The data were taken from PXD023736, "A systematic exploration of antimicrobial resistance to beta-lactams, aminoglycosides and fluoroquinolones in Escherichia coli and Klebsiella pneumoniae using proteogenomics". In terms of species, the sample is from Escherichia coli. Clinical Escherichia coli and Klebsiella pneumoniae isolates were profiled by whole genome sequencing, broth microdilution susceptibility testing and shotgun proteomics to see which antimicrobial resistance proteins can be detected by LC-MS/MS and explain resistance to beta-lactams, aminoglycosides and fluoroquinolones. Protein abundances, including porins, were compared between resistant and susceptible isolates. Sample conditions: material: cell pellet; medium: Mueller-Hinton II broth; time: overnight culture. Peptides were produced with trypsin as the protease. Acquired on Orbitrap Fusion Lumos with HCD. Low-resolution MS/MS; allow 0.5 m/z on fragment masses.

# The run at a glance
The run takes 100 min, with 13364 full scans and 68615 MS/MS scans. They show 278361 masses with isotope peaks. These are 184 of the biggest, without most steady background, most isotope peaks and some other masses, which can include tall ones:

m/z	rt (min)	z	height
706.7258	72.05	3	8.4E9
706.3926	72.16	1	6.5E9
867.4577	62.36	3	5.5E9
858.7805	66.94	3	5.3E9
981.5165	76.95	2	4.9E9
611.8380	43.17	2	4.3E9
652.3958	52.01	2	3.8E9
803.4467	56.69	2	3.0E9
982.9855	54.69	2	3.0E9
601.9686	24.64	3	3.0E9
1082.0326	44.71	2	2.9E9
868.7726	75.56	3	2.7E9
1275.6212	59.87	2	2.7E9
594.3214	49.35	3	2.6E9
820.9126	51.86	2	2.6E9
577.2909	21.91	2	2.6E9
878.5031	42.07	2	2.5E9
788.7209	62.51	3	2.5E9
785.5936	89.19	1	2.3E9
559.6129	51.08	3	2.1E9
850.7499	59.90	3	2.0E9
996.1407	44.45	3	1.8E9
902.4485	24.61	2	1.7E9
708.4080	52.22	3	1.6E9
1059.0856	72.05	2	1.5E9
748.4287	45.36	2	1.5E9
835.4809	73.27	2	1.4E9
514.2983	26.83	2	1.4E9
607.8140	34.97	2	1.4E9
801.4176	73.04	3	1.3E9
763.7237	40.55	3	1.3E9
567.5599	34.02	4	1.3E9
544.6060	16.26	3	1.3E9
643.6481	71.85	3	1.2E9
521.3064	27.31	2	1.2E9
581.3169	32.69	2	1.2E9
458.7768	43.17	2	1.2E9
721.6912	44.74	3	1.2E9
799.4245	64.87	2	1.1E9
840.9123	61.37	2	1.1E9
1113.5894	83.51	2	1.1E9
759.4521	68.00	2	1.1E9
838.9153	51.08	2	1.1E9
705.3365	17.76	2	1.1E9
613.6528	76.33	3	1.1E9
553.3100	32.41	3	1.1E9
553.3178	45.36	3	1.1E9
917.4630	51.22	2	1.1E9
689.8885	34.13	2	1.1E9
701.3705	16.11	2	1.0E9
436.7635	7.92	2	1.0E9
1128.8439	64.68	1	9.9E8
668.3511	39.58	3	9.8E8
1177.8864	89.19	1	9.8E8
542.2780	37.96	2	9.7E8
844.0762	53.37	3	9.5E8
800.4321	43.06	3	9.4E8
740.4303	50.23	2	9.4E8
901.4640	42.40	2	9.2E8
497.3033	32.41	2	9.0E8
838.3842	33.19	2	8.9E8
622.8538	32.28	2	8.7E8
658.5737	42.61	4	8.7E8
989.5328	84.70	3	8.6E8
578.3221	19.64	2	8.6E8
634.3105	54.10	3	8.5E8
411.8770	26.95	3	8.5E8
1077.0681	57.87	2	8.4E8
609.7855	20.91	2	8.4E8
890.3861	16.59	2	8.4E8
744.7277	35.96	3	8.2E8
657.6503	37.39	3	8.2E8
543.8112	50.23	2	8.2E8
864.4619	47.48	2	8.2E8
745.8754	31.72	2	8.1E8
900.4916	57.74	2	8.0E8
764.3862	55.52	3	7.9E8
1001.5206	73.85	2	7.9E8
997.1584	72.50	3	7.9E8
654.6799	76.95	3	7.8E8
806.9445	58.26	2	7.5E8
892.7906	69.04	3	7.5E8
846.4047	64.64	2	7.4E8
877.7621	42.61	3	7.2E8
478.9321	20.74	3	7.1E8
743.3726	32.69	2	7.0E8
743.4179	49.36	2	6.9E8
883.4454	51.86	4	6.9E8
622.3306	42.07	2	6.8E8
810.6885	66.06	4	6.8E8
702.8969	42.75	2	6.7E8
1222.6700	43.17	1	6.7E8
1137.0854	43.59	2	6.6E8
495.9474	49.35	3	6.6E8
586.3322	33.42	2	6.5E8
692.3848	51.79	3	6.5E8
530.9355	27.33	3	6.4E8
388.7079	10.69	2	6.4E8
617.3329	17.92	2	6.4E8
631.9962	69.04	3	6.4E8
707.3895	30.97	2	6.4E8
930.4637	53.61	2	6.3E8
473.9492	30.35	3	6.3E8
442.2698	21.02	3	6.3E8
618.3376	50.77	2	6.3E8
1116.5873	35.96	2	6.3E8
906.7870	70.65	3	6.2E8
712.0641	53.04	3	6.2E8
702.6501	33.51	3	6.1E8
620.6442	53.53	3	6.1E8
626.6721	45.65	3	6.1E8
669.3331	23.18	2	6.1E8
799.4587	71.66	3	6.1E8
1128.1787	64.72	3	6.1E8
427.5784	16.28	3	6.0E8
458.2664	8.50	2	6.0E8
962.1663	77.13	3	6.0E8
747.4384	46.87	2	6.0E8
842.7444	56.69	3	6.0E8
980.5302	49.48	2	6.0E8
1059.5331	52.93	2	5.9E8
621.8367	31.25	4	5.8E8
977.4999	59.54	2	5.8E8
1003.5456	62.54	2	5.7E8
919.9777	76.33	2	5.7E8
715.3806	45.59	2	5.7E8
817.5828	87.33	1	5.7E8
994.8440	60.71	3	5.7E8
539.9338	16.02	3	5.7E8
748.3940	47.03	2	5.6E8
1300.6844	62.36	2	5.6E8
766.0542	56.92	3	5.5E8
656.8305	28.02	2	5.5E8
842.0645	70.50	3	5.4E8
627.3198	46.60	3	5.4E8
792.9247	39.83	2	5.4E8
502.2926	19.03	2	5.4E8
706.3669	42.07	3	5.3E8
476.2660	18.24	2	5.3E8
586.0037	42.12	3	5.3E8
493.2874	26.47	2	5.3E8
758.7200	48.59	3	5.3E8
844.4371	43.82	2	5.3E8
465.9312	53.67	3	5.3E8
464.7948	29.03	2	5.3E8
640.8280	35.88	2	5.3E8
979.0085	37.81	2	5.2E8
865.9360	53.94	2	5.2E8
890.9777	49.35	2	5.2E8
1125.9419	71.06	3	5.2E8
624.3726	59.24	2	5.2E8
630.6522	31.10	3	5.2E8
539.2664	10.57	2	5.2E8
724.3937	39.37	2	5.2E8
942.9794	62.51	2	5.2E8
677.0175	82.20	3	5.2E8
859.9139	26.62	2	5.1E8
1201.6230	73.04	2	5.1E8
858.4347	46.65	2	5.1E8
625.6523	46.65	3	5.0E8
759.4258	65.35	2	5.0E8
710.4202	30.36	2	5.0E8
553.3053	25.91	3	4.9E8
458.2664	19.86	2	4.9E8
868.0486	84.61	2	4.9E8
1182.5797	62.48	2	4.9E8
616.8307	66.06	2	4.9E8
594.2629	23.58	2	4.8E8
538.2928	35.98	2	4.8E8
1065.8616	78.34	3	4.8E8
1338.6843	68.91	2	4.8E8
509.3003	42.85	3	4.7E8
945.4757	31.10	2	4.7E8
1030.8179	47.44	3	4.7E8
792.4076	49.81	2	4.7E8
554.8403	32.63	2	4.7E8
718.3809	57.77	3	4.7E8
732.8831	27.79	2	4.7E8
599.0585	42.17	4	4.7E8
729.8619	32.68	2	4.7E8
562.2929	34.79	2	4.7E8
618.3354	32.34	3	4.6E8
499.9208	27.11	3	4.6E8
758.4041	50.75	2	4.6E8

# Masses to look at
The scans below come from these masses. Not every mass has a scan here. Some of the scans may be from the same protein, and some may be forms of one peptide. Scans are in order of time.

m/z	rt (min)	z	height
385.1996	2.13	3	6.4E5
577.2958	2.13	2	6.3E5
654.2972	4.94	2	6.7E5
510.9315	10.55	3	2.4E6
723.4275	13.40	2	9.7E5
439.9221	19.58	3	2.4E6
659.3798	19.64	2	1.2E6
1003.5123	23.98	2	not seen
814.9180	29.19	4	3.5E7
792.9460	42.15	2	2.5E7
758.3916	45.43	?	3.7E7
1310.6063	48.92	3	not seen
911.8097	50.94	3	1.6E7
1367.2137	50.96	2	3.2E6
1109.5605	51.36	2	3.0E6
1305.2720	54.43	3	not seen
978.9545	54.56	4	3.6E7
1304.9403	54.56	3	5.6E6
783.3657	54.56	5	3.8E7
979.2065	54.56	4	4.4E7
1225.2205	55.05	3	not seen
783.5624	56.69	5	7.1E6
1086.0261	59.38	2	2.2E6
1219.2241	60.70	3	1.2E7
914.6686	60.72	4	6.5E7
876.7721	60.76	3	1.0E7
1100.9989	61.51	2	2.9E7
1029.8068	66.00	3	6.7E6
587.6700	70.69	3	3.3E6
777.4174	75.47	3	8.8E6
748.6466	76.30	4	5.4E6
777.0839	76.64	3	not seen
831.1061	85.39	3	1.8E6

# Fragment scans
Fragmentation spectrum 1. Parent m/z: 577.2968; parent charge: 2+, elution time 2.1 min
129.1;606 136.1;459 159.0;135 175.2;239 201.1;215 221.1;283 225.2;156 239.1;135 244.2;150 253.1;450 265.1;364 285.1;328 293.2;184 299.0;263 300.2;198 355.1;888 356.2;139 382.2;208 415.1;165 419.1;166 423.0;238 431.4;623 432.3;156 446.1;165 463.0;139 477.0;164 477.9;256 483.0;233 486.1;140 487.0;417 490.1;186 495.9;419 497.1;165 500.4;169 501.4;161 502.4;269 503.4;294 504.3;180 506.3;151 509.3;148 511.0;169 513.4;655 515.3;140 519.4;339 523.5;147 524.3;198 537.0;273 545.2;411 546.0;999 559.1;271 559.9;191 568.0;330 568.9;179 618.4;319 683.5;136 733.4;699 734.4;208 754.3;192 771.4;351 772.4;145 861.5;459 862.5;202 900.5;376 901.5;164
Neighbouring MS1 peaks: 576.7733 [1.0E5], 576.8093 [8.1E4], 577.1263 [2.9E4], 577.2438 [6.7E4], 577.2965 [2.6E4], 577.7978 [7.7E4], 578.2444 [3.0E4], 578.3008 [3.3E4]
Peak assignments: 503.4: y4 | 618.4: y5 +D | 733.4: y6 +D | 861.5: y7 +K | 431.4: y7(2+) | 495.9: y8(2+) +E | 293.2: b2 +YE | 129.1: y1-H2O | 285.1: y2-H2O | 265.1: a2 | 568.0: p-H2O(2+) | 734.4: y6 isotope | 862.5: y7 isotope
Sequences that fit:
1. YEKDDSIRK (secure, 99%)

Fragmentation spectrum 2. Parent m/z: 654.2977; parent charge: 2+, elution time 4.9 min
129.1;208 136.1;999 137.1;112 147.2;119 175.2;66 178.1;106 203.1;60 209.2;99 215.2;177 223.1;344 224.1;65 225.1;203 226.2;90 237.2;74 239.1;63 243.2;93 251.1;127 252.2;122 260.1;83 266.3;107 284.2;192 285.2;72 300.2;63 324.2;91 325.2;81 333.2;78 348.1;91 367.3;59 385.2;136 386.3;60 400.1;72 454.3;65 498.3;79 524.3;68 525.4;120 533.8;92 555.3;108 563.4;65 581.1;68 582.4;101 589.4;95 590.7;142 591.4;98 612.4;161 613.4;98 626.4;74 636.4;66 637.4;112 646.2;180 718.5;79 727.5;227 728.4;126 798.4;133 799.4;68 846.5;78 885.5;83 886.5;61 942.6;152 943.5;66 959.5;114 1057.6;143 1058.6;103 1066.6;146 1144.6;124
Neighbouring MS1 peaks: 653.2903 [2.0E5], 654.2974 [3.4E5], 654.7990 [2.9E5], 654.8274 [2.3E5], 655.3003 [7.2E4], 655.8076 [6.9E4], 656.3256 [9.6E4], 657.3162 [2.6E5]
Peak assignments: 147.2: y1 +K | 284.2: y2 +H | 385.2: y3 +T | 498.3: y4 +L | 612.4: y5 +N | 727.5: y6 +N(+0.98) | 798.4: y7 +A | 885.5: y8 +S | 942.6: y9 +G | 1057.6: y10 +D | 1144.6: y11 +S | 251.1: b2 +YS | 581.1: b6 | 129.1: y1-H2O | 367.3: y3-H2O | 348.1: b3-H2O | 563.4: b6-H2O | 223.1: a2 | 728.4: y6 isotope | 799.4: y7 isotope | 943.5: y9 isotope | 1058.6: y10 isotope
Sequences that fit:
1. YSDGSAN(+0.98)NLTHK (uncertain, 60%)
2. YSDGSANN(+0.98)LTHK (outside chance, 35%)

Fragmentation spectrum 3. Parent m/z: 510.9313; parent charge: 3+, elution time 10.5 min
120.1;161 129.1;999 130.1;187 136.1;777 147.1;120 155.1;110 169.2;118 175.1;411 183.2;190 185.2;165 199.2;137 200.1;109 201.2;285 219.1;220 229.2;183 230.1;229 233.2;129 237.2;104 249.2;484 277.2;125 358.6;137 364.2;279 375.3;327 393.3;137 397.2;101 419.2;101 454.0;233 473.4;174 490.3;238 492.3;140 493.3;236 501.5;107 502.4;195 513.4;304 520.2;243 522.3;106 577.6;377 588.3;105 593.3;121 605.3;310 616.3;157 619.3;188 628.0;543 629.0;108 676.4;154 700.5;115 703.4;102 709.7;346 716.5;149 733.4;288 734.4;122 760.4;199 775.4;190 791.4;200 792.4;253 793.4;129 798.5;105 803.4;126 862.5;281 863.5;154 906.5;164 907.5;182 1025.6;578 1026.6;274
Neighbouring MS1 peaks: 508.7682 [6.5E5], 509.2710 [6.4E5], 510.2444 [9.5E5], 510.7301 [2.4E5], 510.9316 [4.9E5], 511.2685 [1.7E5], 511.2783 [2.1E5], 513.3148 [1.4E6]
Peak assignments: 175.1: y1 +R | 375.3: y3 +SI | 490.3: y4 +D | 605.3: y5 +D | 733.4: y6 +K | 862.5: y7 +E | 1025.6: y8 +Y | 513.4: y8(2+) | 577.6: y9(2+) +K | 628.0: y10(2+) +T | 709.7: y11(2+) +Y | 277.2: b2 +LY | 798.5: b6 | 588.3: y5-NH3 | 249.2: a2 | 136.1: immonium Y | 734.4: y6 isotope | 863.5: y7 isotope | 1026.6: y8 isotope
Sequences that fit:
1. LYTKYEKDDSIR (secure, 99%)

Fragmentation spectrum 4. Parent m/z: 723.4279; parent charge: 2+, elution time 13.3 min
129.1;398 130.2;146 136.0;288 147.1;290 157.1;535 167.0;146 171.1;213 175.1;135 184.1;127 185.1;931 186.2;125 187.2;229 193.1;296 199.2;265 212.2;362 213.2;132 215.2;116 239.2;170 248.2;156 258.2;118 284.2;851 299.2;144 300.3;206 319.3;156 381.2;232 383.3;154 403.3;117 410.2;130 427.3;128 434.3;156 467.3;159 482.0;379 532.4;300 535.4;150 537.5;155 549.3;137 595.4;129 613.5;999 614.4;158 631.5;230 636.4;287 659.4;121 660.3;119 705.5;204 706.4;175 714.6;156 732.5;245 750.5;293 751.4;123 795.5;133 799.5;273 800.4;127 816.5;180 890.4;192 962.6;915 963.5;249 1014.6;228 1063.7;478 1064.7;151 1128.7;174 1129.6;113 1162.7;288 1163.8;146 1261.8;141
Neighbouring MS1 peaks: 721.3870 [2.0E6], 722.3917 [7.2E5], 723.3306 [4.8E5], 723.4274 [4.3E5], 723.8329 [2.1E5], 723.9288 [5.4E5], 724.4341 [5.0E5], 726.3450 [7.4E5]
Peak assignments: 147.1: y1 +K | 403.3: y4 +AGK | 613.5: y6 +PL | 750.5: y7 +H | 962.6: y9 +PD | 482.0: y9(2+) | 1063.7: y10 +T | 532.4: y10(2+) | 1162.7: y11 +V | 1261.8: y12 +V | 631.5: y12(2+) | 185.1: b2 +AI | 284.2: b3 +V | 383.3: b4 +V | 129.1: y1-H2O | 258.2: y2-NH3 | 595.4: y6-H2O | 157.1: a2 | 714.6: p-H2O(2+) | 614.4: y6 isotope | 751.4: y7 isotope | 963.5: y9 isotope | 1064.7: y10 isotope | 1163.8: y11 isotope
Sequences that fit:
1. AIVVTPDHPLAGKK (secure, 99%)

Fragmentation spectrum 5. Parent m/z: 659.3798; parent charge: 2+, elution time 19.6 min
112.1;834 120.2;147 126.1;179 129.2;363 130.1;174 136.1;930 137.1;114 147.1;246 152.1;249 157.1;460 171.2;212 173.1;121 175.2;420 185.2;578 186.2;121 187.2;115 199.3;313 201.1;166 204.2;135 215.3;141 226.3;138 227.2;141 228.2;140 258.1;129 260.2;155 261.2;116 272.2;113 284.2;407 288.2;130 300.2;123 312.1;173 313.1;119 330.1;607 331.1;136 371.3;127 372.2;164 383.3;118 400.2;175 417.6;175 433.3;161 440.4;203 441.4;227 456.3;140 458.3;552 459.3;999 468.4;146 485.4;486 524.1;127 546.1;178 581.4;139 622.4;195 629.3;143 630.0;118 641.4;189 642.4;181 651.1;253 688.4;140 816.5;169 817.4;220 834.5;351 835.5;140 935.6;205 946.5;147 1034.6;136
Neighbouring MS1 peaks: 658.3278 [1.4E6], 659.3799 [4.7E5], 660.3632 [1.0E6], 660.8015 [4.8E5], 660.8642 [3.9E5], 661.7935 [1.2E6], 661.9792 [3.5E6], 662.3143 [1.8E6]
Compared with scan 4, this peptide measures about 128.10 Da lighter. The peaks in common include scan 4's b2, b3, b4 and y1. Shifted by that mass: that scan's y6 to 485.4 (y5 here), y7 to 622.4 (y6 here), y9 to 834.5 (y8 here), y10 to 935.6 (y9 here), y11 to 1034.6 (y10 here).
Peak assignments: 147.1: y1 +K | 204.2: y2 +G | 485.4: y5 +PLA | 622.4: y6 +H | 834.5: y8 +PD | 935.6: y9 +T | 1034.6: y10 +V | 185.2: b2 +AI | 284.2: b3 +V | 383.3: b4 +V | 581.4: b6 +TP | 129.2: y1-H2O | 258.1: y3-NH3 | 371.3: y4-NH3 | 817.4: y8-NH3 | 157.1: a2 | 468.4: y9(2+) or y5-NH3 | 835.5: y8 isotope
Sequences that fit:
1. AIVVTPDHPLAGK (secure, 99%)

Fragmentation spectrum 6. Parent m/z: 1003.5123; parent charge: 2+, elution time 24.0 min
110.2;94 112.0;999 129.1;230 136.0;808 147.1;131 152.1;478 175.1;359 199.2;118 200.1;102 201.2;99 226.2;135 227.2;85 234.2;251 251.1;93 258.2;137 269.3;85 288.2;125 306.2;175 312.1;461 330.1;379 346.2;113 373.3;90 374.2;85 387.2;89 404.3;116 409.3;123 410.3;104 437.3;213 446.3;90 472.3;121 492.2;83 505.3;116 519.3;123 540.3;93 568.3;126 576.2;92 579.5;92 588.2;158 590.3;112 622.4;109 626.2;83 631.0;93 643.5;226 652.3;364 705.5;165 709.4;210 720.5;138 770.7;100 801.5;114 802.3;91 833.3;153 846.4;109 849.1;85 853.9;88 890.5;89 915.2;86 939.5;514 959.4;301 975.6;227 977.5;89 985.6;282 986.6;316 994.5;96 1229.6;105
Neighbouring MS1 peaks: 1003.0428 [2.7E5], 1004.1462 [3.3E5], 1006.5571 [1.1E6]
Peak assignments: 147.1: y1 +K | 234.2: y2 +S | 404.3: y4 +AV | 519.3: y5 +D | 590.3: y6 +A | 437.3: b4 | 568.3: b5 +M | 705.5: b6 +H | 833.3: b7 +Q | 890.5: b8 +G | 977.5: b9 +S | 652.3: b12(2+) +PTQ | 959.4: b9-H2O | 409.3: a4 | 540.3: a5 | 994.5: p-H2O(2+) | 110.2: immonium H
Sequences that fit:
1. VSLHMHQGSPTQIADAVSK (secure, 99%)

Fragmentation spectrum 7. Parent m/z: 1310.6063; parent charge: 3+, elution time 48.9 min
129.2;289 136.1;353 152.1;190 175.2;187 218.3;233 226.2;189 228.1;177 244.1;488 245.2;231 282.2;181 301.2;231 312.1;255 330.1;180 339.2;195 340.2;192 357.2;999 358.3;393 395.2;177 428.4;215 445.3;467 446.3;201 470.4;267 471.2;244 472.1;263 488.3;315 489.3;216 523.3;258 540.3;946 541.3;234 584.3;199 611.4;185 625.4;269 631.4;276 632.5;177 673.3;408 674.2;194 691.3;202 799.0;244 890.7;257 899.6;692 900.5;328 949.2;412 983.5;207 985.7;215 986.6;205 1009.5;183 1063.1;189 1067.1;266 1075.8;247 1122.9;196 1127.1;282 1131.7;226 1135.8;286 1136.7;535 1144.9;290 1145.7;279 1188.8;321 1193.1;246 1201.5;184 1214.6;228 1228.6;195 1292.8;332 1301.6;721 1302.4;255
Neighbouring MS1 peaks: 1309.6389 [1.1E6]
Peak assignments: 175.2: y1 +R | 540.3: y5 | 673.3: b6 | 983.5: b8 +FY | 625.4: b10(2+) +HE | 799.0: b13(2+) +MTD | 899.6: b15(2+) +SN | 949.2: b16(2+) +V | 1063.1: b18(2+) +ID | 1127.1: b19(2+) +K | 1214.6: b32(3+) | 523.3: y5-NH3 | 136.1: immonium Y | 541.3: y5 isotope | 674.2: b6 isotope
Sequences that fit:
1. TREGNDFYHEMTDSNVIDKVSLVYGQM(+15.99)NEPPGNR picked at isotope +1 (favoured, 80%)

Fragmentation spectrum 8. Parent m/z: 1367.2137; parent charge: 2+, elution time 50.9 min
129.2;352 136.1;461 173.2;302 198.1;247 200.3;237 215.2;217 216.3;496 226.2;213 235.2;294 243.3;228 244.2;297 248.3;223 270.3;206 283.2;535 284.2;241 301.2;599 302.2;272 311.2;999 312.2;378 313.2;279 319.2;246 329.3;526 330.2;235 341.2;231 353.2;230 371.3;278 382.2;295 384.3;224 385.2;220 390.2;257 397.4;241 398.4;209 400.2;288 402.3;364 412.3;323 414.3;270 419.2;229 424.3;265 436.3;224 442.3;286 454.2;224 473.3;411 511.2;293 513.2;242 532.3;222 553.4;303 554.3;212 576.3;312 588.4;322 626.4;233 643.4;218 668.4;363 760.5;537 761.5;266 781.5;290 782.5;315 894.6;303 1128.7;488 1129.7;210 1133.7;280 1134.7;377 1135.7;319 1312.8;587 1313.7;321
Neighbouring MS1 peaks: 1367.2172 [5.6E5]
Peak assignments: 248.3: y2 +TK | 319.2: y3 +A | 390.2: y4 +A | 553.4: y5 +Y | 668.4: y6 +D | 781.5: y7 +L | 894.6: y8 +L | 1128.7: y10 +PH | 1312.8: y12 +PS | 129.2: b2 +GA | 216.3: b3 +S | 329.3: b4 +I | 442.3: b5 +I | 198.1: b3-H2O | 311.2: b4-H2O | 424.3: b5-H2O | 626.4: b7-H2O | 414.3: a5 | 136.1: immonium Y | 1129.7: y10 isotope | 1313.7: y12 isotope
Sequences that fit:
1. GASIITTSSIQAYQPSPHLLDYAATK (secure, 99%)

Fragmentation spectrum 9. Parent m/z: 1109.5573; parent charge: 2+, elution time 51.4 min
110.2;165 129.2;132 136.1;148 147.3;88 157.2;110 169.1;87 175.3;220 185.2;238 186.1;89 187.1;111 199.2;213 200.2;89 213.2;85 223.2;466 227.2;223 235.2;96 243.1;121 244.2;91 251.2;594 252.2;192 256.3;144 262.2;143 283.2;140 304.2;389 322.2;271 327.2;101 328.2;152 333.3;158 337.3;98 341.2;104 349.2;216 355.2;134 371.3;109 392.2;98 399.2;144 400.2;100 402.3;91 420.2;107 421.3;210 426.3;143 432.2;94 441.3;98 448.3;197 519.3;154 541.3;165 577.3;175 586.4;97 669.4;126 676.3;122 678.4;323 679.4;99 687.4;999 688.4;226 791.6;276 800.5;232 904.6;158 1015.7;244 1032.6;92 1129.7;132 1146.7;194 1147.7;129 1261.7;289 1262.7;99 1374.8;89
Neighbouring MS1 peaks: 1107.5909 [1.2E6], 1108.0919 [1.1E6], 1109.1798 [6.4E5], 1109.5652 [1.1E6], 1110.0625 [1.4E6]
Peak assignments: 175.3: y1 +R | 262.2: y2 +S | 349.2: y3 +S | 448.3: y4 +V | 577.3: y5 +E | 678.4: y6 +T | 791.6: y7 +L | 904.6: y8 +L | 1032.6: y9 +Q | 1146.7: y10 +N | 1261.7: y11 +D | 1374.8: y12 +I | 185.2: b2 +LA | 256.3: b3 +A | 371.3: b4 +D | 1015.7: y9-NH3 | 1129.7: y10-NH3 | 157.2: a2 or y1-H2O | 679.4: y6 isotope | 1147.7: y10 isotope | 1262.7: y11 isotope
Sequences that fit:
1. LAADTEENIDNQLLTEVSSR (probable, 90%)

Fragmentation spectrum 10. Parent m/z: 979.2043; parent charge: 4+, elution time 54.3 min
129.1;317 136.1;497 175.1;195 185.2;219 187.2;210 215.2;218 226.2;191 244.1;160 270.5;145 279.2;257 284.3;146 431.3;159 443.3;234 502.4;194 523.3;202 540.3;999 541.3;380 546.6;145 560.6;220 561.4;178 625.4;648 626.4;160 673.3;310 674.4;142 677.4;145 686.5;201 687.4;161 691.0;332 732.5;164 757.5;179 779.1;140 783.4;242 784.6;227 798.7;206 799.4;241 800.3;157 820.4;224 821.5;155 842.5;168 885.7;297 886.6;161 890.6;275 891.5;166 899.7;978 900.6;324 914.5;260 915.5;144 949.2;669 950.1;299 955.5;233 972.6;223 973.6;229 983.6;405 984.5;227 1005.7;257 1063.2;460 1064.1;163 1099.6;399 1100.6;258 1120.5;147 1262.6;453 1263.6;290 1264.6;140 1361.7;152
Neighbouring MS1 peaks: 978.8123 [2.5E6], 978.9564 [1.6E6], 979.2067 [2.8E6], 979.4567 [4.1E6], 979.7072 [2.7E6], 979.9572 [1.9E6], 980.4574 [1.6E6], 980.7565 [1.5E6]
Peak assignments: 175.1: y1 +R | 443.3: y4 +PGN | 540.3: y5 +P | 783.4: y7 +NE | 914.5: y8 +M | 1099.6: y10 +GQ | 1262.6: y11 +Y | 1361.7: y12 +V | 673.3: b6 | 820.4: b7 +F | 983.6: b8 +Y | 1120.5: b9 +H | 625.4: b10(2+) +E | 691.0: b11(2+) +M | 842.5: b14(2+) +TDS | 899.7: b15(2+) +N | 949.2: b16(2+) +V | 1005.7: b17(2+) +I | 1063.2: b18(2+) +D | 523.3: y5-NH3 | 136.1: immonium Y | 541.3: y5 isotope | 674.4: b6 isotope | 915.5: y8 isotope | 984.5: b8 isotope | 1100.6: y10 isotope | 1263.6: y11 isotope
Sequences that fit:
1. TREGNDFYHEMTDSNVIDKVSLVYGQMNEPPGNR picked at isotope +1 (favoured, 75%)
2. TREGNDFYHEMTDSN(+0.98)VIDKVSLVYGQMNEPPGNR (outside chance, 10%)

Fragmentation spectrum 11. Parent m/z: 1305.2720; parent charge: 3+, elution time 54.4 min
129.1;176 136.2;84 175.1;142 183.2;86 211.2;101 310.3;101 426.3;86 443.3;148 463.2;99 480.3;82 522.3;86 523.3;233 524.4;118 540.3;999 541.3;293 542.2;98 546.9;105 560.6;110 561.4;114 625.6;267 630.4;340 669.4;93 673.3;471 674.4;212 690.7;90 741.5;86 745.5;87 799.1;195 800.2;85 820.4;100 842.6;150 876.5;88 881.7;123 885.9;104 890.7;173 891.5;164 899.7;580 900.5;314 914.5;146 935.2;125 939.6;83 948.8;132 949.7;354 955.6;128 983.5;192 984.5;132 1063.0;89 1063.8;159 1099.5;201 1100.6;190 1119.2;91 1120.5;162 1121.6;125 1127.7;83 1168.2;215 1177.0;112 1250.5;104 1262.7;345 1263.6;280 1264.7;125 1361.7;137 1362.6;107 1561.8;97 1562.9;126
Peak assignments: 175.1: y1 +R | 443.3: y4 +PGN | 540.3: y5 +P | 669.4: y6 +E | 914.5: y8 +MN | 1099.5: y10 +GQ | 1262.7: y11 +Y | 1361.7: y12 +V | 1561.8: y14 +SL | 673.3: b6 | 820.4: b7 +F | 983.5: b8 +Y | 1120.5: b9 +H | 625.6: b10(2+) +E | 741.5: b12(2+) +MT | 799.1: b13(2+) +D | 842.6: b14(2+) +S | 899.7: b15(2+) +N | 1063.0: b18(2+) +VID | 523.3: y5-NH3 | 426.3: b4-H2O or y4-NH3 | 136.2: immonium Y | 674.4: b6 isotope | 984.5: b8 isotope | 1121.6: b9 isotope | 1263.6: y11 isotope
Sequences that fit:
1. TREGNDFYHEMTDSNVIDKVSLVYGQMNEPPGNR picked at isotope +1 (favoured, 80%)
2. TREGNDFYHEMTDSN(+0.98)VIDKVSLVYGQMNEPPGNR (outside chance, 5%)

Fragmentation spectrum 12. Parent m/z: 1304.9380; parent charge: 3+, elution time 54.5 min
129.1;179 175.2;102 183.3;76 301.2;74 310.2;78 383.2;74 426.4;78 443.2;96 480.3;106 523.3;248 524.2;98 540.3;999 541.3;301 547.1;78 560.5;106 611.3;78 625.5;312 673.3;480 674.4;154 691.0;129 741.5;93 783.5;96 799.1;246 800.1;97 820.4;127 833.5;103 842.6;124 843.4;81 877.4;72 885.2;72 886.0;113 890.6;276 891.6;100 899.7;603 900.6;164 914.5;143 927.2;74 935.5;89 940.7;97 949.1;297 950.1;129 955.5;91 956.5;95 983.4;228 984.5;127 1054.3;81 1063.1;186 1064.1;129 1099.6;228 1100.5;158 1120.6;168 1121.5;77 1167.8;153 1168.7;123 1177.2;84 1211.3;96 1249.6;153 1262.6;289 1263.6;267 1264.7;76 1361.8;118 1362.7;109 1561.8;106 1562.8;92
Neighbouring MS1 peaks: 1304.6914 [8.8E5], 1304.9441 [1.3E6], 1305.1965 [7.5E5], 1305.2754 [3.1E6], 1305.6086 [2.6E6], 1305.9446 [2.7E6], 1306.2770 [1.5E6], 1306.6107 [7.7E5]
Peak assignments: 175.2: y1 +R | 443.2: y4 +PGN | 540.3: y5 +P | 783.5: y7 +NE | 914.5: y8 +M | 1099.6: y10 +GQ | 1262.6: y11 +Y | 1361.8: y12 +V | 1561.8: y14 +SL | 673.3: b6 | 820.4: b7 +F | 983.4: b8 +Y | 1120.6: b9 +H | 1249.6: b10 +E | 625.5: b10(2+) | 691.0: b11(2+) +M | 741.5: b12(2+) +T | 799.1: b13(2+) +D | 842.6: b14(2+) +S | 899.7: b15(2+) +N | 949.1: b16(2+) +V | 1063.1: b18(2+) +ID | 523.3: y5-NH3 | 1167.8: b20-H2O(2+) | 1211.3: b21-H2O(2+) | 955.5: a8 | 524.2: y5-NH3 isotope | 541.3: y5 isotope | 674.4: b6 isotope | 984.5: b8 isotope | 1100.5: y10 isotope | 1121.5: b9 isotope | 1263.6: y11 isotope | 1362.7: y12 isotope | 1562.8: y14 isotope
Sequences that fit:
1. TREGNDFYHEMTDSNVIDKVSLVYGQMNEPPGNR (secure, 99%)

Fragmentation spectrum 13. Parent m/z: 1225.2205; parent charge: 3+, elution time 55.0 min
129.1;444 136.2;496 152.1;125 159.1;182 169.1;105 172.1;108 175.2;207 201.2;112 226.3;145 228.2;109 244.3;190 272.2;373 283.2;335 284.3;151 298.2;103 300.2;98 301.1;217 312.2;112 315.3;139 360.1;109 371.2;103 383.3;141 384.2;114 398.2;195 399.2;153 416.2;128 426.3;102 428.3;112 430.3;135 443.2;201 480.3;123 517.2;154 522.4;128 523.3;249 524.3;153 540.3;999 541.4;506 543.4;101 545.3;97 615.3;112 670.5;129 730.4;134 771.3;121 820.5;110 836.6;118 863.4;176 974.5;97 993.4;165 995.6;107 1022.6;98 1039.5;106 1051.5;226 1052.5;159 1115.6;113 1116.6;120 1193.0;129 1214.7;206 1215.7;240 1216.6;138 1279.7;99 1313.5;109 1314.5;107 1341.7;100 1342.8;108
Peak assignments: 175.2: y1 +R | 443.2: y4 +PGN | 540.3: y5 +P | 1115.6: y10 | 301.1: b3 +EGN | 416.2: b4 +D | 863.4: b7 +FYH | 670.5: b11(2+) | 820.5: b14(2+) +SNV | 272.2: y2-NH3 | 426.3: y4-NH3 | 523.3: y5-NH3 | 169.1: b2-H2O | 283.2: b3-H2O | 398.2: b4-H2O | 974.5: b8-H2O | 159.1: a2 | 136.2: immonium Y
Sequences that fit:
1. EGNDFYHEMTDSNVIDKVSLVYGQM(+15.99)NEPPGNR picked at isotope +2 (uncertain, 45%)
2. EGNDFYHEMTDSN(+0.98)VIDKVSLVYGQM(+15.99)NEPPGNR picked at isotope +1 (outside chance, 15%)
3. EGNDFYHEMTDSNVIDKVSLVYGQM(+15.99)N(+0.98)EPPGNR picked at isotope +1 (outside chance, 10%)
4. EGNDFYHEM(+15.99)TDSNVIDKVSLVYGQMNEPPGNR picked at isotope +2 (outside chance, 5%)

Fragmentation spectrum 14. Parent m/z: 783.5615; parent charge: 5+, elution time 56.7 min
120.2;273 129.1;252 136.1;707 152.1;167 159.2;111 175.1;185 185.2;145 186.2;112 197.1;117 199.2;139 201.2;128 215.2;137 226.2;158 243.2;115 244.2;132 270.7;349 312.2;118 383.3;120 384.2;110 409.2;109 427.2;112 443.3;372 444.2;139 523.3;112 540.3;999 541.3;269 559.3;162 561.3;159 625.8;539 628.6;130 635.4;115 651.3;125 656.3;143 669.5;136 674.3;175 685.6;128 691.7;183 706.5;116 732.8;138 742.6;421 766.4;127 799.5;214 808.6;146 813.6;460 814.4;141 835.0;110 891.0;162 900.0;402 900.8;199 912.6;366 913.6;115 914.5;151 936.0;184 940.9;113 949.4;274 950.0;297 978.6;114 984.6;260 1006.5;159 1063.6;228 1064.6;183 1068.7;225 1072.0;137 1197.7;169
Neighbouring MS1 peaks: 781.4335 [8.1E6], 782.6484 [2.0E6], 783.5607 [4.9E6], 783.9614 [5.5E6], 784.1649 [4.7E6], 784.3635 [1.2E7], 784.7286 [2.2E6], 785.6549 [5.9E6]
Compared with scan 12, this peptide measures about 0.98 Da heavier. Recurring here: scan 12's b10(2+), b13(2+), b15(2+), b16(2+), y1, y4, y5 and y8.
Peak assignments: 175.1: y1 +R | 443.3: y4 +PGN | 540.3: y5 +P | 270.7: y5(2+) | 669.5: y6 +E | 914.5: y8 +MN | 559.3: b5 | 674.3: b6 +D | 561.3: b9(2+) +FYH | 625.8: b10(2+) +E | 799.5: b13(2+) +MTD | 900.0: b15(2+) +SN | 949.4: b16(2+) +V | 1063.6: b18(2+) +ID | 523.3: y5-NH3 | 651.3: y6-H2O | 766.4: y7-NH3 | 427.2: b4-NH3 | 656.3: b6-H2O | 120.2: immonium F | 136.1: immonium Y
Sequences that fit:
1. TREGN(+0.98)DFYHEMTDSNVIDKVSLVYGQMNEPPGNR (probable, 95%)

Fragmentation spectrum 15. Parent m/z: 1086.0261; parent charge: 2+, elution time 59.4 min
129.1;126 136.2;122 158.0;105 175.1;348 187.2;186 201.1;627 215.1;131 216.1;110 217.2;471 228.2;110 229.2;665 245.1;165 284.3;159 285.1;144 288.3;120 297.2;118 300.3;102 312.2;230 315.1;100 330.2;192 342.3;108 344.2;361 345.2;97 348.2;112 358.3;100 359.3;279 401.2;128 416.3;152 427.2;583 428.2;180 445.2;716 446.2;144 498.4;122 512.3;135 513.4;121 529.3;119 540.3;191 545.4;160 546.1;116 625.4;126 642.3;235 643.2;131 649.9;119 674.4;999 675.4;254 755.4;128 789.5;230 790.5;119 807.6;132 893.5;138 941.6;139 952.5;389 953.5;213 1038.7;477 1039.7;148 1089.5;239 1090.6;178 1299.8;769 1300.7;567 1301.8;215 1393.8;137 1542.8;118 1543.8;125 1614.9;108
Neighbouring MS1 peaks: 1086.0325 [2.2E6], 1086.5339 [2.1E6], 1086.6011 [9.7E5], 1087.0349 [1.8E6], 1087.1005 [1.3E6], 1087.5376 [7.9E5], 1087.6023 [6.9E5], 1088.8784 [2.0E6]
Peak assignments: 175.1: y1 +R | 288.3: y2 +L | 359.3: y3 +A | 674.4: y5 +WE | 789.5: y6 +D | 952.5: y7 +Y | 1089.5: y8 +H | 1299.8: y10 +PL | 1542.8: y12 +NE | 807.6: y13(2+) +A | 229.2: b2 +DL | 344.2: b3 +D | 445.2: b4 +T | 342.3: y3-NH3 | 427.2: b4-H2O | 540.3: b5-H2O | 201.1: a2 | 136.2: immonium Y | 428.2: b4-H2O isotope | 446.2: b4 isotope | 675.4: y5 isotope | 790.5: y6 isotope | 953.5: y7 isotope | 1090.6: y8 isotope | 1300.7: y10 isotope | 1543.8: y12 isotope
Sequences that fit:
1. DLDTIANEPLHYDWEALR (secure, 99%)

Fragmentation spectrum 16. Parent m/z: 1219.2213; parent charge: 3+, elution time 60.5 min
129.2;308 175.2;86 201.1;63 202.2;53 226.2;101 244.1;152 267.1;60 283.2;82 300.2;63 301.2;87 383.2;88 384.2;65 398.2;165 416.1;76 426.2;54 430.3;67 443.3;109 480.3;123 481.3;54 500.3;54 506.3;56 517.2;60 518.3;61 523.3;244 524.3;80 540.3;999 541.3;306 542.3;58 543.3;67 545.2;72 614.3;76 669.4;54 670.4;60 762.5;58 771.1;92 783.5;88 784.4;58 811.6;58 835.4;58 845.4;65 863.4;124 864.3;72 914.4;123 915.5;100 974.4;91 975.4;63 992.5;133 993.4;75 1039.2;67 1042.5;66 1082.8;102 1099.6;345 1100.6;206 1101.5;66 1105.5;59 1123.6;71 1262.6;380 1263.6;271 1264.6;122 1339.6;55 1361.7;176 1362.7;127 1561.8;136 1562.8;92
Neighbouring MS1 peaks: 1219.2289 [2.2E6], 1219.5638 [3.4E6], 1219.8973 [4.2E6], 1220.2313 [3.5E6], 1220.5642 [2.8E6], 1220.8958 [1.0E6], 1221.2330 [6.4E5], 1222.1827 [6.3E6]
Compared with scan 12, this peptide measures about 257.15 Da lighter. Recurring here: scan 12's y4, y5, y7, y8, y10, y11, y12 and y14. Shifted by that mass, divided by the ion's charge: that scan's b6 to 416.1 (b4 here), b9 to 863.4 (b7 here), b10 to 992.5 (b8 here), b13(2+) to 670.4 (b11(2+) here), b15(2+) to 771.1 (b13(2+) here).
Peak assignments: 175.2: y1 +R | 443.3: y4 +PGN | 540.3: y5 +P | 669.4: y6 +E | 783.5: y7 +N | 914.4: y8 +M | 1042.5: y9 +Q | 1099.6: y10 +G | 1262.6: y11 +Y | 1361.7: y12 +V | 1561.8: y14 +SL | 301.2: b3 +EGN | 416.1: b4 +D | 863.4: b7 +FYH | 992.5: b8 +E | 1123.6: b9 +M | 1339.6: b11 +TD | 670.4: b11(2+) | 771.1: b13(2+) +SN | 523.3: y5-NH3 | 283.2: b3-H2O | 398.2: b4-H2O | 545.2: b5-H2O | 845.4: b7-H2O | 974.4: b8-H2O | 1105.5: b9-H2O | 1082.8: b19-H2O(2+) | 835.4: a7 | 524.3: y5-NH3 isotope | 541.3: y5 isotope | 784.4: y7 isotope | 864.3: b7 isotope | 993.4: b8 isotope | 1100.6: y10 isotope | 1263.6: y11 isotope | 1362.7: y12 isotope | 1562.8: y14 isotope
Sequences that fit:
1. EGNDFYHEMTDSNVIDKVSLVYGQMNEPPGNR (secure, 98%)

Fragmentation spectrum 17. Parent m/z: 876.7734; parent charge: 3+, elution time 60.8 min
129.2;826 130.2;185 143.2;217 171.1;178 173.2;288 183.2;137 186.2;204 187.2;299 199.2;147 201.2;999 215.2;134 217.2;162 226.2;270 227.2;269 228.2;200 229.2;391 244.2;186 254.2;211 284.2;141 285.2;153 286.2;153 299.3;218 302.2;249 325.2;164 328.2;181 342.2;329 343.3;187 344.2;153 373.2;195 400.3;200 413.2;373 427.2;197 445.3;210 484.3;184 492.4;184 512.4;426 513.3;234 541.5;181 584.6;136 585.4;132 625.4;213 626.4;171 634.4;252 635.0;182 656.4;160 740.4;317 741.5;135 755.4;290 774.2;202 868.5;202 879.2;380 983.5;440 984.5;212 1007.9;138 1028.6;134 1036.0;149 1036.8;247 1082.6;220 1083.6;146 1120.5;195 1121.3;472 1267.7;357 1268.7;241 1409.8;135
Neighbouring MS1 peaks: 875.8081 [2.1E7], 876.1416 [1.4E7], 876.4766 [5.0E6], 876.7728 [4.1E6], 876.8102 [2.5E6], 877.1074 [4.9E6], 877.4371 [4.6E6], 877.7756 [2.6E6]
Compared with scan 15, the neutral mass is about 457.26 Da heavier. Recurring here: scan 15's b2 and b4. Shifted by that mass, divided by the ion's charge: scan 15's y7 to 1409.8 (y11 here), y13(2+) to 1036.0 (y17(2+) here).
Peak assignments: 373.2: y6(2+) | 1409.8: y11 | 774.2: y12(2+) +H | 879.2: y14(2+) +PL | 1036.0: y17(2+) +ANE | 229.2: b2 +DL | 445.3: b4 +DT | 1082.6: b10 | 129.2: y1-H2O | 427.2: b4-H2O | 740.4: b13-H2O(2+) | 201.2: a2 | 1083.6: b10 isotope
Sequences that fit:
1. DLDTIANEPLHYDWEALRESIK (probable, 90%)

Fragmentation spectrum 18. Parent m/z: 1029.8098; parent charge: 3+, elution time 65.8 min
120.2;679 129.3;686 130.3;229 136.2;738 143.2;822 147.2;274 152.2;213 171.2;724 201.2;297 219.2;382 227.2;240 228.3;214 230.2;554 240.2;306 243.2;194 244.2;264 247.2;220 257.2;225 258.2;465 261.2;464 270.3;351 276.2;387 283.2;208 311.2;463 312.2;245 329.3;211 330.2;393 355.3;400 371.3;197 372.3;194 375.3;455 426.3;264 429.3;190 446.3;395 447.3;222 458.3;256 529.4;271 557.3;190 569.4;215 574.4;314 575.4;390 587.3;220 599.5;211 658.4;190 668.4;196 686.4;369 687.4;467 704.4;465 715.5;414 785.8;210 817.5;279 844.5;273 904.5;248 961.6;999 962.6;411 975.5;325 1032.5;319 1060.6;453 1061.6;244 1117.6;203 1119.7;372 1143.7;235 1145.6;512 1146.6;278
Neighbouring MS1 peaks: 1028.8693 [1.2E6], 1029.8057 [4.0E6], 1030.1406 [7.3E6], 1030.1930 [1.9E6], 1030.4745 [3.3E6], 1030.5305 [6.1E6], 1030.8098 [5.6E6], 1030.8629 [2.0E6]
Peak assignments: 147.2: y1 +K | 276.2: y2 +E | 375.3: y3 +V | 446.3: y4 +A | 575.4: y5 +E | 704.4: y6 +E | 817.5: y7 +I | 904.5: y8 +S | 961.6: y9 +G | 1060.6: y10 +V | 171.2: b2 +GI | 1032.5: b9 | 1145.6: b10 +L | 429.3: y4-NH3 | 557.3: y5-H2O | 143.2: a2 | 120.2: immonium F | 136.2: immonium Y | 962.6: y9 isotope | 1061.6: y10 isotope | 1146.6: b10 isotope
Sequences that fit:
1. GIMEGEYDHLPEQAFYM(+15.99)VGSIEEAVEK (probable, 90%)

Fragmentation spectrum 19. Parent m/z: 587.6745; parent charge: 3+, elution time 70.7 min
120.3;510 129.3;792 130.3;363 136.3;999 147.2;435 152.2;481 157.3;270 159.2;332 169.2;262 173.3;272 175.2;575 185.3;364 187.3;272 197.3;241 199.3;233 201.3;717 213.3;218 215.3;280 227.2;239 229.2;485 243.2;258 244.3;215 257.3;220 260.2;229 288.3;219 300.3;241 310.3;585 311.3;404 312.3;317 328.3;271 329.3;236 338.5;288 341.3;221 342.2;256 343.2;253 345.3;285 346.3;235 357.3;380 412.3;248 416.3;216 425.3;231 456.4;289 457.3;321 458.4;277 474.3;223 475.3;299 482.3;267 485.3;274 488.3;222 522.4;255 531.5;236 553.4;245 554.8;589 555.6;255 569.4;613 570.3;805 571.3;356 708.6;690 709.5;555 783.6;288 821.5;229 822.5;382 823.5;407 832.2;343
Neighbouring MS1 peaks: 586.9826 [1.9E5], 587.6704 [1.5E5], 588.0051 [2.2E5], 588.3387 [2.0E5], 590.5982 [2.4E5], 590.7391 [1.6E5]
Peak assignments: 147.2: y1 +K | 310.3: y2 +Y | 482.3: y4 +TA | 708.6: y6 +LL | 823.5: y7 +D | 412.3: y7(2+) | 554.8: y14(3+) | 197.3: b2 +VP | 328.3: b3 +M | 456.4: b4 +Q | 129.3: y1-H2O | 169.2: a2 | 300.3: a3 | 136.3: immonium Y
Sequences that fit:
1. VPMQQLLKDLLTAYK (favoured, 65%)

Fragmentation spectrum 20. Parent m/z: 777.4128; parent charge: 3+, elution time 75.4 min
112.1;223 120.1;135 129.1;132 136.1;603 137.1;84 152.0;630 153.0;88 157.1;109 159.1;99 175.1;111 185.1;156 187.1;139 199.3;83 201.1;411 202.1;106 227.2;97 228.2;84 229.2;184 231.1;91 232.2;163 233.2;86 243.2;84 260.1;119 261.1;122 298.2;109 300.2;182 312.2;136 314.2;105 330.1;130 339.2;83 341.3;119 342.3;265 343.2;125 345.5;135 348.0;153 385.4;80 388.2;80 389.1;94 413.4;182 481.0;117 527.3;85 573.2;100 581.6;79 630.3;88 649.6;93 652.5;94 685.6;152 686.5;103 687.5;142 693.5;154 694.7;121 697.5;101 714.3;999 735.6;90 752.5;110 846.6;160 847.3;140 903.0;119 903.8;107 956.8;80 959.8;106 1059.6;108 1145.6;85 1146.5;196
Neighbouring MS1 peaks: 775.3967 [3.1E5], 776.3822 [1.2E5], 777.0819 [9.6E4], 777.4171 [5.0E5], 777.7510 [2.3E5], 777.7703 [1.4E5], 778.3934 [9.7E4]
Peak assignments: none made
Sequences that fit: no peptide assigned

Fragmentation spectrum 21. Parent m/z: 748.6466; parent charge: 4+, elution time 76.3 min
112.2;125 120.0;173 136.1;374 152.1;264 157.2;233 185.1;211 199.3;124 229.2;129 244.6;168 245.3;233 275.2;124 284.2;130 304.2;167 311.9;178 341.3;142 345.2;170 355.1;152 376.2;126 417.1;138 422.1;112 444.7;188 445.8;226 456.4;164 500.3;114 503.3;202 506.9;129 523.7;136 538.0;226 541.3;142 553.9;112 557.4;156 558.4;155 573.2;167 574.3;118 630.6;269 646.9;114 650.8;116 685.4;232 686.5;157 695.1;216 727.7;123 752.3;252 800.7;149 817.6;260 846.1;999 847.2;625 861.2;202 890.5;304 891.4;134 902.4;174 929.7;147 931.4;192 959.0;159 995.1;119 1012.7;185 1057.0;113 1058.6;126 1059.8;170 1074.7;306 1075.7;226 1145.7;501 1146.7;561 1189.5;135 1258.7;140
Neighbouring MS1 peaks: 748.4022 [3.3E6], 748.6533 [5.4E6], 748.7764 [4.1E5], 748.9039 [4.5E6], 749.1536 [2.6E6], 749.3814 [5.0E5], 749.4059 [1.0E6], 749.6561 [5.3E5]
Peak assignments: 345.2: y3 +VAR | 557.4: y5 +LV | 685.4: y6 +K | 800.7: y7 +D | 929.7: y8 +E | 1058.6: y9 +E | 1145.7: y10 +S | 1258.7: y11 +L | 752.3: y13(2+) +DE | 817.6: y14(2+) +M | 846.1: y15(2+) +G | 902.4: y16(2+) +L | 959.0: y17(2+) +I | 890.5: b7 | 445.8: b7(2+) | 1074.7: b9 +IA | 538.0: b9(2+) | 157.2: y1-H2O | 229.2: y2-NH3 | 275.2: b2-NH3 | 136.1: immonium Y | 891.4: b7 isotope | 1075.7: b9 isotope
Sequences that fit:
1. YQELKDIIAILGMDELSEEDKLVVAR picked at isotope +1 (favoured, 65%)
2. YQ(+0.98)ELKDIIAILGMDELSEEDKLVVAR (outside chance, 15%)

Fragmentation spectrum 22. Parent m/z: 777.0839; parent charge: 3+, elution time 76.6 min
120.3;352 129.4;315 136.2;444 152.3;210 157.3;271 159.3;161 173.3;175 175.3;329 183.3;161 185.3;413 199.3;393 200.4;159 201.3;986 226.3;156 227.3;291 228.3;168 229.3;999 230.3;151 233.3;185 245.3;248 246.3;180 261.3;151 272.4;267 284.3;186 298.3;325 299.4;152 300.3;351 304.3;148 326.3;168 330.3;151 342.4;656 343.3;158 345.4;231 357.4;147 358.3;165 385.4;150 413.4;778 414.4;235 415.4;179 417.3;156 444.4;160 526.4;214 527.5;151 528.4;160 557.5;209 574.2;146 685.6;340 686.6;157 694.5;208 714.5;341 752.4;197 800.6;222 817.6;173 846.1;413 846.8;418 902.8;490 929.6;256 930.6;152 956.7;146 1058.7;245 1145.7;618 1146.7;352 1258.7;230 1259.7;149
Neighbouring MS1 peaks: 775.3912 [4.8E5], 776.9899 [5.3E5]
Peak assignments: 175.3: y1 +R | 246.3: y2 +A | 345.4: y3 +V | 173.3: y3(2+) | 444.4: y4 +V | 557.5: y5 +L | 685.6: y6 +K | 800.6: y7 +D | 929.6: y8 +E | 1058.7: y9 +E | 1145.7: y10 +S | 1258.7: y11 +L | 694.5: y12(2+) +E | 817.6: y14(2+) +MD | 846.1: y15(2+) +G | 902.8: y16(2+) +L | 229.3: b2 +DI | 342.4: b3 +I | 413.4: b4 +A | 526.4: b5 +I | 157.3: y1-H2O | 201.3: a2 | 385.4: a4 | 414.4: b4 isotope | 686.6: y6 isotope | 930.6: y8 isotope | 1146.7: y10 isotope | 1259.7: y11 isotope
Sequences that fit:
1. DIIAILGMDELSEEDKLVVAR (secure, 99%)

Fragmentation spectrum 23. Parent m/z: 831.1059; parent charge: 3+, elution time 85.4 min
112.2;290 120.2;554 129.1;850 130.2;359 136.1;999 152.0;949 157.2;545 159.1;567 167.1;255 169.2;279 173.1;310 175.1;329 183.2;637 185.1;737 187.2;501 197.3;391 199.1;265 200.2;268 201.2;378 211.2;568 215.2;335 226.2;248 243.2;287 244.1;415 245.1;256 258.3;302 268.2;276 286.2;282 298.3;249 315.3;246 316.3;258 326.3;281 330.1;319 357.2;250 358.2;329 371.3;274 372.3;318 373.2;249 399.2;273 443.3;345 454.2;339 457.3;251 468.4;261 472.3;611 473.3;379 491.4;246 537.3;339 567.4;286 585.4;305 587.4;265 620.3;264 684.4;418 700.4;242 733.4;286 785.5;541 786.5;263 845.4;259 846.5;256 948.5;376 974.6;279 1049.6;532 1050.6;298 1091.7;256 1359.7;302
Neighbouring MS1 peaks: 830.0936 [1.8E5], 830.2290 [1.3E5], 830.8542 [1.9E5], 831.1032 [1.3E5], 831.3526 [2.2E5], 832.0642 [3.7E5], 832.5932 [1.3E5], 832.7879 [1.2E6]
Peak assignments: 175.1: y1 +R | 537.3: y5 | 684.4: y6 +F | 785.5: y7 +T | 948.5: y8 +Y | 1049.6: y9 +T | 185.1: b2 +AI | 286.2: b3 +T | 399.2: b4 +I | 200.2: b4(2+) | 316.3: y3-NH3 | 268.2: b3-H2O | 258.3: a3 | 371.3: a4 | 157.2: a2 or y1-H2O | 167.1: b2-H2O or y3(2+) | 120.2: immonium F | 136.1: immonium Y | 786.5: y7 isotope | 1050.6: y9 isotope
Sequences that fit:
1. AITIEELAQYPLVTYTFGFTGR picked at isotope +1 (probable, 90%)

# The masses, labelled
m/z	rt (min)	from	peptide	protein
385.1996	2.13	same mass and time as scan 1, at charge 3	YEKDDSIRK	nrdA
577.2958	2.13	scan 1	YEKDDSIRK	nrdA
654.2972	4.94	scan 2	YSDGSAN(+0.98)NLTHK (site uncertain)	nrdA
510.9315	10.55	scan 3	LYTKYEKDDSIR	nrdA
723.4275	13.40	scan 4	AIVVTPDHPLAGKK	cysB
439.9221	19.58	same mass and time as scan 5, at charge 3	AIVVTPDHPLAGK	cysB
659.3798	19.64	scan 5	AIVVTPDHPLAGK	cysB
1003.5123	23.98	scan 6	VSLHMHQGSPTQIADAVSK	cysB
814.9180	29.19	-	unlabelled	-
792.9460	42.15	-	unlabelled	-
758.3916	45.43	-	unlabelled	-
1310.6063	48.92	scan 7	TREGNDFYHEMTDSNVIDKVSLVYGQM(+15.99)NEPPGNR picked at isotope +1 (uncertain)	atpD, if the peptide is right
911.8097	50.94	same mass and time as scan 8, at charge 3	GASIITTSSIQAYQPSPHLLDYAATK	yghA
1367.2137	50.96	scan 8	GASIITTSSIQAYQPSPHLLDYAATK	yghA
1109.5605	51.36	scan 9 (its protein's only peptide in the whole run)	LAADTEENIDNQLLTEVSSR	yjcE (rests on one peptide)
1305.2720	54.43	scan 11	TREGNDFYHEMTDSNVIDKVSLVYGQMNEPPGNR picked at isotope +1 (modification uncertain)	atpD
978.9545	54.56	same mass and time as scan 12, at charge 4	TREGNDFYHEMTDSNVIDKVSLVYGQMNEPPGNR	atpD
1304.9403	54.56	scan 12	TREGNDFYHEMTDSNVIDKVSLVYGQMNEPPGNR	atpD
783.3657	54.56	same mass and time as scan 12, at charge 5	TREGNDFYHEMTDSNVIDKVSLVYGQMNEPPGNR	atpD
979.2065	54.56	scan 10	TREGNDFYHEMTDSNVIDKVSLVYGQMNEPPGNR picked at isotope +1 (modification uncertain)	atpD
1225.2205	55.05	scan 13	EGNDFYHEMTDSNVIDKVSLVYGQM(+15.99)NEPPGNR picked at isotope +2 (only a guess)	atpD, if the peptide is right
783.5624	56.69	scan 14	TREGN(+0.98)DFYHEMTDSNVIDKVSLVYGQMNEPPGNR	atpD
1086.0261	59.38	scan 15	DLDTIANEPLHYDWEALR	nrdA
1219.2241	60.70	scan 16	EGNDFYHEMTDSNVIDKVSLVYGQMNEPPGNR	atpD
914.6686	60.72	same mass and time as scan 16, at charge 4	EGNDFYHEMTDSNVIDKVSLVYGQMNEPPGNR	atpD
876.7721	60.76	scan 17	DLDTIANEPLHYDWEALRESIK	nrdA
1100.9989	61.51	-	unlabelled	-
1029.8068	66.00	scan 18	GIMEGEYDHLPEQAFYM(+15.99)VGSIEEAVEK	atpD
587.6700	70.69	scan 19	VPMQQLLKDLLTAYK (uncertain)	nrdA, if the peptide is right
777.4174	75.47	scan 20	unlabelled	-
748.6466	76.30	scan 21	YQELKDIIAILGMDELSEEDKLVVAR picked at isotope +1 (uncertain)	atpD, if the peptide is right
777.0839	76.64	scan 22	DIIAILGMDELSEEDKLVVAR	atpD
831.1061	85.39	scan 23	AITIEELAQYPLVTYTFGFTGR picked at isotope +1	cysB

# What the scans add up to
- Scans 1, 2, 3, 15 and 17: 5 peptides of Ribonucleoside-diphosphate reductase 1 subunit alpha (nrdA, P00452). These scans cover residues 378-390, 531-542 and 586-607 of its 761 residues. Scan 19 may belong here too.
- Scans 4, 5, 6 and 23: 4 peptides of HTH-type transcriptional regulator CysB (cysB, P0A9F5). These scans cover residues 122-140 and 169-204 of its 324 residues.
- Scans 10, 11, 12, 14, 16, 18 and 22: 4 peptides of ATP synthase subunit beta (atpD, P0ABB6). These scans cover residues 184-217, 373-393 and 430-456 of its 460 residues. Scans 7, 13 and 21 may belong here too.